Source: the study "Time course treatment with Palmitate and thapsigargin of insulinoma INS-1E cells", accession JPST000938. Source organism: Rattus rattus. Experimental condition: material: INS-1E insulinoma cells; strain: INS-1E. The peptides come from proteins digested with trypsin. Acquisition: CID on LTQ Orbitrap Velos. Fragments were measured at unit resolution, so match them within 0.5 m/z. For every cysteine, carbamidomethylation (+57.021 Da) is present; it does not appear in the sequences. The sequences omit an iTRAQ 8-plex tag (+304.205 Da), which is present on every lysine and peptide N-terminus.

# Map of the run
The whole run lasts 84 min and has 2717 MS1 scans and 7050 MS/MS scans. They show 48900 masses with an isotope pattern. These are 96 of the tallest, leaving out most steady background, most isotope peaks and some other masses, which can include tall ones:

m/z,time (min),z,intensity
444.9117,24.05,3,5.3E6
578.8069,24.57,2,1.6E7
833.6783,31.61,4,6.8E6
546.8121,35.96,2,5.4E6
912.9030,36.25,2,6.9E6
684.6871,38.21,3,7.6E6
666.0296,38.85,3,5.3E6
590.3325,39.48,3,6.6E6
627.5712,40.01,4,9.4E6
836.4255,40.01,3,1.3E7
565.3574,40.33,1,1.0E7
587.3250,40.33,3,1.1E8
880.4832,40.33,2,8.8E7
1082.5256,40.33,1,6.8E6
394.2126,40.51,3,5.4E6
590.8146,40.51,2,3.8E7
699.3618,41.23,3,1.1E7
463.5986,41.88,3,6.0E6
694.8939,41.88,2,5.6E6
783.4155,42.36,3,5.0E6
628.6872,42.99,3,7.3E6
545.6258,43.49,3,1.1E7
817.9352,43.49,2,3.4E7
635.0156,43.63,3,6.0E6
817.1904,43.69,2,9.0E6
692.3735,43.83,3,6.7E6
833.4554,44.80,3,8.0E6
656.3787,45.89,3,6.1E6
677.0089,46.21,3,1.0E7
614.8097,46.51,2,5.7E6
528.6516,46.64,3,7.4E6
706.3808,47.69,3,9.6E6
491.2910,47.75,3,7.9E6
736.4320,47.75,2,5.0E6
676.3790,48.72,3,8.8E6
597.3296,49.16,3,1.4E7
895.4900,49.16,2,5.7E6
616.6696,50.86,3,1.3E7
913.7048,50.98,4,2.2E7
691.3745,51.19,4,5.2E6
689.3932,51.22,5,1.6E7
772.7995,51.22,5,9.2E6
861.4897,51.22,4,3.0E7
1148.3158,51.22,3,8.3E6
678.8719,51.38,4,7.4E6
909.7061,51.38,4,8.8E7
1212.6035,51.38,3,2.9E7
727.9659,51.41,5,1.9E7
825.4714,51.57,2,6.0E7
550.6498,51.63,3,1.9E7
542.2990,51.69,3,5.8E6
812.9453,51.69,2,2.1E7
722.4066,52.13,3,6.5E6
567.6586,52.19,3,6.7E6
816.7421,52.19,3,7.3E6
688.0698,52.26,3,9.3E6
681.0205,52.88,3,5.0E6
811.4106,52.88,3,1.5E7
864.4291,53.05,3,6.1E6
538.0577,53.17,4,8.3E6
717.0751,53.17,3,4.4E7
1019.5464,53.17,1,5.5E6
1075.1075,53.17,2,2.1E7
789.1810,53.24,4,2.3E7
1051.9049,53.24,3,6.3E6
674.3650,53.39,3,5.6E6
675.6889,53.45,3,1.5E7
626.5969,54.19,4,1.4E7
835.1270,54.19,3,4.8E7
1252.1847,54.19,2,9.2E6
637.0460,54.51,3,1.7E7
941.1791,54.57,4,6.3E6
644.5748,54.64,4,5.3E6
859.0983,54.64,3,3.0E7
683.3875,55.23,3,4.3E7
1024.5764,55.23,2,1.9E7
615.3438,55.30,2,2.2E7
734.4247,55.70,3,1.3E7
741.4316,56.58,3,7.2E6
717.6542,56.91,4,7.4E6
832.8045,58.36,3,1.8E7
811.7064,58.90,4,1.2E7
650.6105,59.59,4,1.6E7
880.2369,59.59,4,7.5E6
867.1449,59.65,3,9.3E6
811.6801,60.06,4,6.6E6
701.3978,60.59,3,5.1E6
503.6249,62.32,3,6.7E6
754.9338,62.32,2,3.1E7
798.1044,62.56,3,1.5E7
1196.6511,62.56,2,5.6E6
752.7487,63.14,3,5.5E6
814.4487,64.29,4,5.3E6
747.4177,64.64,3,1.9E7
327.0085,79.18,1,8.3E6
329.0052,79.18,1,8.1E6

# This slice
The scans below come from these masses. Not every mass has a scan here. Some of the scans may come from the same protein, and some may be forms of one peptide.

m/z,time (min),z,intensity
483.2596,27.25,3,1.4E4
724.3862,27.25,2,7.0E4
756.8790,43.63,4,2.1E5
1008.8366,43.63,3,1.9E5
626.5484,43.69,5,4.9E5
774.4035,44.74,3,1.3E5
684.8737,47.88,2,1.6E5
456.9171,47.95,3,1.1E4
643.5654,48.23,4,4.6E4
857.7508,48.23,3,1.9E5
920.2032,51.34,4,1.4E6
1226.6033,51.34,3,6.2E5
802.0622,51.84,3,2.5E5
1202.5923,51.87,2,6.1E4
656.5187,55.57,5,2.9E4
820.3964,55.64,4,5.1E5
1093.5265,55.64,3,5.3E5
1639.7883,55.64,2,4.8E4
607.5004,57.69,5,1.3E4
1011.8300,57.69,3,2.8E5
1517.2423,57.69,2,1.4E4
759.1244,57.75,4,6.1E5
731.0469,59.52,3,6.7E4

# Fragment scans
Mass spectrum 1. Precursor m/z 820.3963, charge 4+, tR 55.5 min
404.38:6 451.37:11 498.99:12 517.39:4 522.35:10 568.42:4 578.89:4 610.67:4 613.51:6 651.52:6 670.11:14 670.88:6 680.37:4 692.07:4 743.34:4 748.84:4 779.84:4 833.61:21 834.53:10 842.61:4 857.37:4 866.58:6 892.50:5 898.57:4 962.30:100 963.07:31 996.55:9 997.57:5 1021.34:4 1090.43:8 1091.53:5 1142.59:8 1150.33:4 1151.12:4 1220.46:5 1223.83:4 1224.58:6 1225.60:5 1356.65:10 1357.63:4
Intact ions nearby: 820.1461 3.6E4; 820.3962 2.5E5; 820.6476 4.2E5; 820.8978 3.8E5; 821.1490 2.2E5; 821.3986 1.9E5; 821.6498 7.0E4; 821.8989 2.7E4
Top candidate: VLYCGVCSLPTEYCEYM(+15.99)PDVAK
Match probability: 90%
From: Density-regulated protein (Denr, B0BNB2, Rattus norvegicus)
Marked peaks: b1+ at 404.38, y1+ at 451.37, b6++ at 498.99, b2+ at 517.39, y2+ at 522.35, b3+ at 680.37, y5+ or b12-H2O++ at 833.61, b12++ at 842.61, y13++ at 962.30, b6+ at 996.55, b6+ isotope at 997.57, b9+ at 1356.65, b9+ isotope at 1357.63

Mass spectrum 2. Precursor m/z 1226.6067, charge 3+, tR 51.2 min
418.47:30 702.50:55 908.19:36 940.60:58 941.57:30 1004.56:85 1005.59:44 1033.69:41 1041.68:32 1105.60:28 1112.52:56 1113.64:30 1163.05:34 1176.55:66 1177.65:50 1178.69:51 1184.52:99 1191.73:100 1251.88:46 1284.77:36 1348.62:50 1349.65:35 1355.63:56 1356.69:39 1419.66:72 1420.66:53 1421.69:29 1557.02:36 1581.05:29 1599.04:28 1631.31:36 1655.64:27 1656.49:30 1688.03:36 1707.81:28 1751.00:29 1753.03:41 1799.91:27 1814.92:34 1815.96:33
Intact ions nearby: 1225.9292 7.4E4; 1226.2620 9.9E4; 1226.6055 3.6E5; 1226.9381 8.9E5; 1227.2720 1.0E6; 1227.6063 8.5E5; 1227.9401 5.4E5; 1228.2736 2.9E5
Top candidate: LTPRPSPSPMIESTPM(+31.99)SIAGDATPLLDEM(+15.99)DR
Match probability: 20%
Lower-ranked matches: LTPRPSPSPM(+31.99)IESTPMSIAGDATPLLDEM(+15.99)DR - 15%
The doubt is over which residue is modified.
From: Transcription elongation factor SPT6 (Supt6h, A0A8I6AFN6, Rattus norvegicus), if the peptide is right
Marked peaks for the leading candidate: b1+ at 418.47, y17++ at 940.60, y8+ at 1004.56, y8+ isotope at 1005.59, y9+ at 1105.60, y10+ at 1176.55, y10+ isotope at 1177.65, b21++ at 1251.88, y12+ at 1348.62, y12+ isotope at 1349.65, y13+ at 1419.66, y13+ isotope at 1420.66, b27++ at 1557.02

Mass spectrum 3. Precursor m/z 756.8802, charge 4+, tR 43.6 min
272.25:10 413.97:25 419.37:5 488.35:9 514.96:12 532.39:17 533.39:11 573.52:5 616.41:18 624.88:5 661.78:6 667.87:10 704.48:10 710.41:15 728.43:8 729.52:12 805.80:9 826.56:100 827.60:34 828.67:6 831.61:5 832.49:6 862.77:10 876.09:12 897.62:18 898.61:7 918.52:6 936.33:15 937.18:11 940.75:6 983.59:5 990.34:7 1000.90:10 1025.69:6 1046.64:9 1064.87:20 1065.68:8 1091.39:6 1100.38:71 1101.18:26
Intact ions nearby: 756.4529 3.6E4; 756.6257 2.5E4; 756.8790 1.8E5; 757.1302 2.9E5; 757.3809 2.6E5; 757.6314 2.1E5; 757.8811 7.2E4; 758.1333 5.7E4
Top candidate: NLPSDGSAVDVHINM(+15.99)EQAPIQSEPR
Match probability: 90%
Lower-ranked matches: NLPSDGSAVDVH(+15.99)INMEQAPIQSEPR - 10%
The doubt is over which residue is modified.
From: Large proline-rich protein BAG6 (Bag6, Q6MG49, Rattus norvegicus)
Marked peaks for the leading candidate: y2+ at 272.25, y7++ at 413.97, b1+ at 419.37, y4+ at 488.35, b2+ at 532.39, b9++ at 573.52, y5+ at 616.41, y6+ at 729.52, b13++ at 805.80, y7+ at 826.56, y7+ isotope at 827.60, b5+ at 831.61, b14++ at 862.77, y8+ at 897.62, y8+ isotope at 898.61, b15++ at 936.33, y16++ at 940.75, y17++ at 990.34, b16++ at 1000.90, b8+ at 1046.64, b17++ at 1064.87, b18++ at 1100.38

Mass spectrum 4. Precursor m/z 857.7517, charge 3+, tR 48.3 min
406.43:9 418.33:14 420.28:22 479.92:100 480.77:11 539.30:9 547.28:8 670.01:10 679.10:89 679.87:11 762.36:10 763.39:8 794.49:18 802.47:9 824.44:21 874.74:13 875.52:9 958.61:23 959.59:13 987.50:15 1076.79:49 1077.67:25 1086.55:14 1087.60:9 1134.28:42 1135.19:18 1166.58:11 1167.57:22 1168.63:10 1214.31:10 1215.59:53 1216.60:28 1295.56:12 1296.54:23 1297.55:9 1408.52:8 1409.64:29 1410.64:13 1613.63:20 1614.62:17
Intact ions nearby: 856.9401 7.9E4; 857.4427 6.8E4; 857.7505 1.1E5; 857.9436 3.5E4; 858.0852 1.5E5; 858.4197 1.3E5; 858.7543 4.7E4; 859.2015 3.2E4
Top candidate: DFQEYVEPGEDFPASPQRR
Match probability: 90%
From: Cytoplasmic dynein 1 light intermediate chain 1 (Dync1li1, Q9QXU8, Rattus norvegicus)
Marked peaks: y7++ at 406.43, b1+ at 420.28, y8++ at 479.92, a2+ or y4-NH3+ at 539.30, y12-H2O++ at 670.01, y12++ at 679.10, y7-NH3+ at 794.49, b4+ at 824.44, y15++ at 874.74, y8+ at 958.61, y8+ isotope at 959.59, b5+ at 987.50, y18++ at 1076.79, b6+ at 1086.55, b6+ isotope at 1087.60, b7+ at 1215.59, b7+ isotope at 1216.60, b8-NH3+ at 1295.56, b11+ at 1613.63, b11+ isotope at 1614.62

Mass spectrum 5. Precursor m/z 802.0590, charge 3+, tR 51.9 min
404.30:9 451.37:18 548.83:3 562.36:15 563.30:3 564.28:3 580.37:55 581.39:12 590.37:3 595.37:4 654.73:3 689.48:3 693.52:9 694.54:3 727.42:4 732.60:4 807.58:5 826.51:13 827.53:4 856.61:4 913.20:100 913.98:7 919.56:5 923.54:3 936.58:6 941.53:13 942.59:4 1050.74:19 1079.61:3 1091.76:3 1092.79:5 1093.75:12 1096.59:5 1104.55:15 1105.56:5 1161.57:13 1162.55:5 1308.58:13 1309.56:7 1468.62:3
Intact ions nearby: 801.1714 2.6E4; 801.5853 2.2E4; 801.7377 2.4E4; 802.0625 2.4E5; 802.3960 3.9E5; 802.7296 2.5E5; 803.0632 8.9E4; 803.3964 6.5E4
Top candidate: VCYVDYGFCENIEK
Match probability: 99%
From: Tudor domain-containing protein 7 (Tdrd7, Q9R1R4, Rattus norvegicus)
Marked peaks: b1+ at 404.30, y1+ at 451.37, y6++ at 548.83, y2-H2O+ at 562.36, y2-H2O+ isotope at 563.30, y2+ at 580.37, y3+ at 693.52, y3+ isotope at 694.54, b3+ at 727.42, y9++ at 732.60, y4+ at 807.58, b4+ at 826.51, b4+ isotope at 827.53, b11++ at 856.61, b12++ at 913.20, y5-NH3+ at 919.56, b5-H2O+ at 923.54, y5+ at 936.58, b5+ at 941.53, b5+ isotope at 942.59, y6-NH3+ at 1079.61, y6+ at 1096.59, b6+ at 1104.55, b6+ isotope at 1105.56, b7+ at 1161.57, b7+ isotope at 1162.55, b8+ at 1308.58, b8+ isotope at 1309.56, b9+ at 1468.62

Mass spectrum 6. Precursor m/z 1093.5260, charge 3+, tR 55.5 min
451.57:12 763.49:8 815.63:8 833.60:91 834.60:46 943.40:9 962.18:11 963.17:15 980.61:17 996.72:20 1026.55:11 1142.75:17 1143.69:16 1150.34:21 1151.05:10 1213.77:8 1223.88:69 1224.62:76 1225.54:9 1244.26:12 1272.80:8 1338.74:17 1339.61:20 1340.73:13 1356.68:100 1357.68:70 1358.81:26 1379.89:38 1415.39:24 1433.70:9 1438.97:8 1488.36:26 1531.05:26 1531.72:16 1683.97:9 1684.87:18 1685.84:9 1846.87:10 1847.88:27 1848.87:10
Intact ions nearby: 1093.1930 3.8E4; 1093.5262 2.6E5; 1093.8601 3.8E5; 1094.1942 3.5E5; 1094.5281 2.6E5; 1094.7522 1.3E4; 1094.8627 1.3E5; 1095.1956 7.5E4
The same neutral mass as scan 1, in a different charge state and at about the same time. Recurring here: scan 1's b6+, b9+, y1+ and y13++.
Top candidate: VLYCGVCSLPTEYCEYM(+15.99)PDVAK
Match probability: 90%
From: Density-regulated protein (Denr, B0BNB2, Rattus norvegicus)
Marked peaks: y1+ at 451.57, y5-H2O+ at 815.63, y5+ at 833.60, y5+ isotope at 834.60, y13++ at 962.18, y6+ at 980.61, b6+ at 996.72, b16++ at 1150.34, b17++ at 1223.88, y8+ at 1272.80, b9-H2O+ at 1338.74, b9+ at 1356.68, b9+ isotope at 1357.68, b12+ at 1683.97, b13+ at 1846.87

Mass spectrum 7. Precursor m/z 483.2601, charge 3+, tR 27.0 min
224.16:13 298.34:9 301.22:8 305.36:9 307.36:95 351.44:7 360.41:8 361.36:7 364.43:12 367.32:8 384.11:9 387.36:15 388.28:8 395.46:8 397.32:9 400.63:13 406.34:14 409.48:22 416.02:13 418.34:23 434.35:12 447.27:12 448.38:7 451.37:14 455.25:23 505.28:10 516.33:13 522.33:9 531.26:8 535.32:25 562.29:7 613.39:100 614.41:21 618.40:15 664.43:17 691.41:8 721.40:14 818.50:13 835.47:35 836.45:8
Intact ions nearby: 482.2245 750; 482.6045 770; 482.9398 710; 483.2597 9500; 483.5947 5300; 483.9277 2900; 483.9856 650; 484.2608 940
Top candidate: TEEGNPEVLR
Match probability: 99%
From: Son of sevenless homolog 1 (Drosophila) (Sos1, A6H9Q3, Rattus norvegicus)
Marked peaks: y5-H2O++ at 298.34, y5++ at 307.36, y6++ at 364.43, y3+ at 387.36, b1+ at 406.34, b5-H2O++ at 409.48, b5++ at 418.34, y4+ at 516.33, b7++ at 531.26, b2+ at 535.32, y5+ at 613.39, y5+ isotope at 614.41, b3+ at 664.43, b4+ at 721.40, b5+ at 835.47, b5+ isotope at 836.45

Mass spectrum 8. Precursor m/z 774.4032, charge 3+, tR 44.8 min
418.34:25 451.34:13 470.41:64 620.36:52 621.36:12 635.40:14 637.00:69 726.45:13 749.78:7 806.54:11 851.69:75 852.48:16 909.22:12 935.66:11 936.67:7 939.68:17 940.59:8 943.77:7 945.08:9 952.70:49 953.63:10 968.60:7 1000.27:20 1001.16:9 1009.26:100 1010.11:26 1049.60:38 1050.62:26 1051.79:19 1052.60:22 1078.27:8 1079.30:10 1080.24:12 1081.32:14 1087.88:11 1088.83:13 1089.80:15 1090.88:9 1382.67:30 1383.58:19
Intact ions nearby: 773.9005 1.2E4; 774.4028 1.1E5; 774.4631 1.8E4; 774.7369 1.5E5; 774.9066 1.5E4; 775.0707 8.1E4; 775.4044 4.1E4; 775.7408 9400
Top candidate: LSDGEQDFADGRFQK
Match probability: 99%
From: BCLAF1 and THRAP3 family member 3 (Bclaf3, B2GUW9, Rattus norvegicus)
Marked peaks: b1+ at 418.34, y1+ at 451.34, y5++ at 470.41, b3+ at 620.36, b3+ isotope at 621.36, y14+++ at 635.40, y8++ at 637.00, y3+ at 726.45, b5+ at 806.54, y12++ at 851.69, y13++ at 909.22, y5+ at 939.68, y5+ isotope at 940.59, y14++ at 952.70, b7+ at 1049.60, b7+ isotope at 1050.62, b10+ at 1382.67, b10+ isotope at 1383.58

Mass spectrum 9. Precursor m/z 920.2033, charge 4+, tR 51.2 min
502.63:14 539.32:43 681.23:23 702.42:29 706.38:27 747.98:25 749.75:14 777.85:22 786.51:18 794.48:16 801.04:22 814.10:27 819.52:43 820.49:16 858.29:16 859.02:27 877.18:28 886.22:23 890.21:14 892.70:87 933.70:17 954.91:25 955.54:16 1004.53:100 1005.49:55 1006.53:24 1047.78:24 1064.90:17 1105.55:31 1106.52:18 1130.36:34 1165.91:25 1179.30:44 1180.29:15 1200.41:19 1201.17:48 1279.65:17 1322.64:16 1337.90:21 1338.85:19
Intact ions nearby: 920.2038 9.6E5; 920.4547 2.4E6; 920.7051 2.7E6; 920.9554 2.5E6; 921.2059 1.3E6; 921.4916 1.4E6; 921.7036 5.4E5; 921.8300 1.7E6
Top candidate: LTPRPSPSPMIESTPM(+31.99)SIAGDATPLLDEM(+15.99)DR
Match probability: 15%
Lower-ranked matches: LTPRPSPSPM(+31.99)IESTPMSIAGDATPLLDEM(+15.99)DR - 15%
The doubt is over which residue is modified.
From: Transcription elongation factor SPT6 (Supt6h, A0A8I6AFN6, Rattus norvegicus), if the peptide is right
Marked peaks for the leading candidate: y5+ at 681.23, y6+ at 794.48, y8+ at 1004.53, y8+ isotope at 1005.49, y9+ at 1105.55, y9+ isotope at 1106.52, b18++ at 1130.36, b19++ at 1165.91, b23++ at 1337.90

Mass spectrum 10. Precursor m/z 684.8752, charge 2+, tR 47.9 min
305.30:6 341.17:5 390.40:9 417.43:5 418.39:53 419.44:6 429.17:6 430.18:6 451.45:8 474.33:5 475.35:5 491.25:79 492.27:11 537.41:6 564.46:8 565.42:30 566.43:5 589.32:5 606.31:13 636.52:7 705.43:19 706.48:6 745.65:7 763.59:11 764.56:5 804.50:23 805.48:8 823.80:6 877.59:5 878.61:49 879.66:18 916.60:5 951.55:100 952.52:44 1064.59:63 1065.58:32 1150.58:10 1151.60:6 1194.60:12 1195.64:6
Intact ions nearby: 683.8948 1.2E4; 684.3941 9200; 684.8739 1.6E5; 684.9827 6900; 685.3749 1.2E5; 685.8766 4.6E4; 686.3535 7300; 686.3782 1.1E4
Top candidate: IFTNPTTDR
Match probability: 98%
From: Vacuolar protein sorting 13 homolog A (Vps13a, A0A8I5ZVN0, Rattus norvegicus)
Marked peaks: a1+ at 390.40, b1+ at 418.39, b1+ isotope at 419.44, y4-H2O+ at 474.33, y4-NH3+ at 475.35, y4+ at 492.27, a2+ at 537.41, b2+ at 565.42, b2+ isotope at 566.43, y5+ at 589.32, b4-NH3+ at 763.59, b4-NH3+ isotope at 764.56, y7+ at 804.50, y7+ isotope at 805.48, b5+ at 877.59, y8+ at 951.55, y8+ isotope at 952.52, b8+ at 1194.60, b8+ isotope at 1195.64

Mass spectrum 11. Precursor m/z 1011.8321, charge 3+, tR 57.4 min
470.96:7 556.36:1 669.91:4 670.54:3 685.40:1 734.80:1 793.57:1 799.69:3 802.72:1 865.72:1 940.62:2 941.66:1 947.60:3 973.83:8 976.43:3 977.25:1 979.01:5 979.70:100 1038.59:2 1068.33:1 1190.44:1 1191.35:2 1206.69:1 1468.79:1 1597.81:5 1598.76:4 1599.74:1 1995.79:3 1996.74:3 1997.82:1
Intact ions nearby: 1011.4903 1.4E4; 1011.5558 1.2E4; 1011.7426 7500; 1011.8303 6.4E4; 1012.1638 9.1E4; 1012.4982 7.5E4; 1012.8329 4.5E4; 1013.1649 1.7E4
Top candidate: LIRDFQEYVEPGEDFPAS(+79.97)PQRR
Match probability: 95%
From: Cytoplasmic dynein 1 light intermediate chain 1 (Dync1li1, Q9QXU8, Rattus norvegicus)
Marked peaks: y8-H3PO4++ at 470.96, y4+ at 556.36, y12-H3PO4++ at 669.91, y7-H3PO4+ at 793.57, b10++ at 799.69, y8-H3PO4+ at 940.62, y8-H3PO4+ isotope at 941.66, y16++ at 979.01, b7+ at 1206.69, b9+ at 1468.79, b10+ at 1597.81, b10+ isotope at 1598.76, b14+ at 1995.79, b14+ isotope at 1996.74

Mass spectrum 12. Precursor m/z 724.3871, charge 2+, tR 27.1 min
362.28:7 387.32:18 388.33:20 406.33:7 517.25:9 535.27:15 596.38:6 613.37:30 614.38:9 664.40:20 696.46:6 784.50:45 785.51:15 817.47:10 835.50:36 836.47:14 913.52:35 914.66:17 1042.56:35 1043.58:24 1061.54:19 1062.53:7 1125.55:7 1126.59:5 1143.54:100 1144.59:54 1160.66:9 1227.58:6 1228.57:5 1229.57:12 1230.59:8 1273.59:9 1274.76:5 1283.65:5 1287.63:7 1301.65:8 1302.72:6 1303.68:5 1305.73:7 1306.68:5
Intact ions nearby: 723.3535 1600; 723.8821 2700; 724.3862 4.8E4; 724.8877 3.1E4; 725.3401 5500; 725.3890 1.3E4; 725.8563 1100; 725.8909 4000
Same neutral mass as scan 7, at another charge and at about the same time. The peaks in common include scan 7's b1+, b2+, b3+, b5+, y3+ and y5+.
Top candidate: TEEGNPEVLR
Match probability: 99%
From: Son of sevenless homolog 1 (Drosophila) (Sos1, A6H9Q3, Rattus norvegicus)
Marked peaks: y3+ at 387.32, b1+ at 406.33, b2-H2O+ at 517.25, b2+ at 535.27, y5-NH3+ at 596.38, y5+ at 613.37, y5+ isotope at 614.38, b3+ at 664.40, y7+ at 784.50, y7+ isotope at 785.51, b5-H2O+ at 817.47, b5+ at 835.50, b5+ isotope at 836.47, y8+ at 913.52, y8+ isotope at 914.66, y9+ at 1042.56, b7+ at 1061.54, b7+ isotope at 1062.53, b8-NH3+ at 1143.54, b8-NH3+ isotope at 1144.59, b8+ at 1160.66, b9+ at 1273.59, b9+ isotope at 1274.76

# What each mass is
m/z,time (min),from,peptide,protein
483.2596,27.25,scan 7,TEEGNPEVLR,Sos1
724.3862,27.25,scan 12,TEEGNPEVLR,Sos1
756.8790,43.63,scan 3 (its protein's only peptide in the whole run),NLPSDGSAVDVHINM(+15.99)EQAPIQSEPR (site uncertain),Bag6 (rests on one peptide)
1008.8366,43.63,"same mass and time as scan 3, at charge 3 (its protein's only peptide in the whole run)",NLPSDGSAVDVHINM(+15.99)EQAPIQSEPR (site uncertain),Bag6 (rests on one peptide)
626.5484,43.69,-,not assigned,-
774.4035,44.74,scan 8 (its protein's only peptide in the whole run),LSDGEQDFADGRFQK,Bclaf3 (rests on one peptide)
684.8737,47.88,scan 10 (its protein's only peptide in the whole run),IFTNPTTDR,Vps13a (rests on one peptide)
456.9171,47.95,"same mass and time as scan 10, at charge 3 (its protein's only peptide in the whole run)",IFTNPTTDR,Vps13a (rests on one peptide)
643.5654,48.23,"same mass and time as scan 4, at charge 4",DFQEYVEPGEDFPASPQRR,Dync1li1
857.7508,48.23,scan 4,DFQEYVEPGEDFPASPQRR,Dync1li1
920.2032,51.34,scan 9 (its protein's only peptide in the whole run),LTPRPSPSPMIESTPM(+31.99)SIAGDATPLLDEM(+15.99)DR (only a guess),"Supt6h, if the peptide is right (rests on one peptide)"
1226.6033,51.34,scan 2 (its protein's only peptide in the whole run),LTPRPSPSPMIESTPM(+31.99)SIAGDATPLLDEM(+15.99)DR (only a guess),"Supt6h, if the peptide is right (rests on one peptide)"
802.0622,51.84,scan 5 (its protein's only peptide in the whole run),VCYVDYGFCENIEK,Tdrd7 (rests on one peptide)
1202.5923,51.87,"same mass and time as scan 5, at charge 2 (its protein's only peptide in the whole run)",VCYVDYGFCENIEK,Tdrd7 (rests on one peptide)
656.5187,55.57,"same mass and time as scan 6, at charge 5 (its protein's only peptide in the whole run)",VLYCGVCSLPTEYCEYM(+15.99)PDVAK,Denr (rests on one peptide)
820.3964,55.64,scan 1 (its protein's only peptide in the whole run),VLYCGVCSLPTEYCEYM(+15.99)PDVAK,Denr (rests on one peptide)
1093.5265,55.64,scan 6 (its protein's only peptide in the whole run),VLYCGVCSLPTEYCEYM(+15.99)PDVAK,Denr (rests on one peptide)
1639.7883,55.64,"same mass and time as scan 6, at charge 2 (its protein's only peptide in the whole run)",VLYCGVCSLPTEYCEYM(+15.99)PDVAK,Denr (rests on one peptide)
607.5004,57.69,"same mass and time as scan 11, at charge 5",LIRDFQEYVEPGEDFPAS(+79.97)PQRR,Dync1li1
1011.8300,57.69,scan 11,LIRDFQEYVEPGEDFPAS(+79.97)PQRR,Dync1li1
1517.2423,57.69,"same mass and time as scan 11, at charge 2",LIRDFQEYVEPGEDFPAS(+79.97)PQRR,Dync1li1
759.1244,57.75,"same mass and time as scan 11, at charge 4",LIRDFQEYVEPGEDFPAS(+79.97)PQRR,Dync1li1
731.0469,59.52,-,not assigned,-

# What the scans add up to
- Scans 4 and 11: 2 peptides of Cytoplasmic dynein 1 light intermediate chain 1 (Dync1li1, Q9QXU8, Rattus norvegicus). These scans cover residues 190-211 of its 523 residues.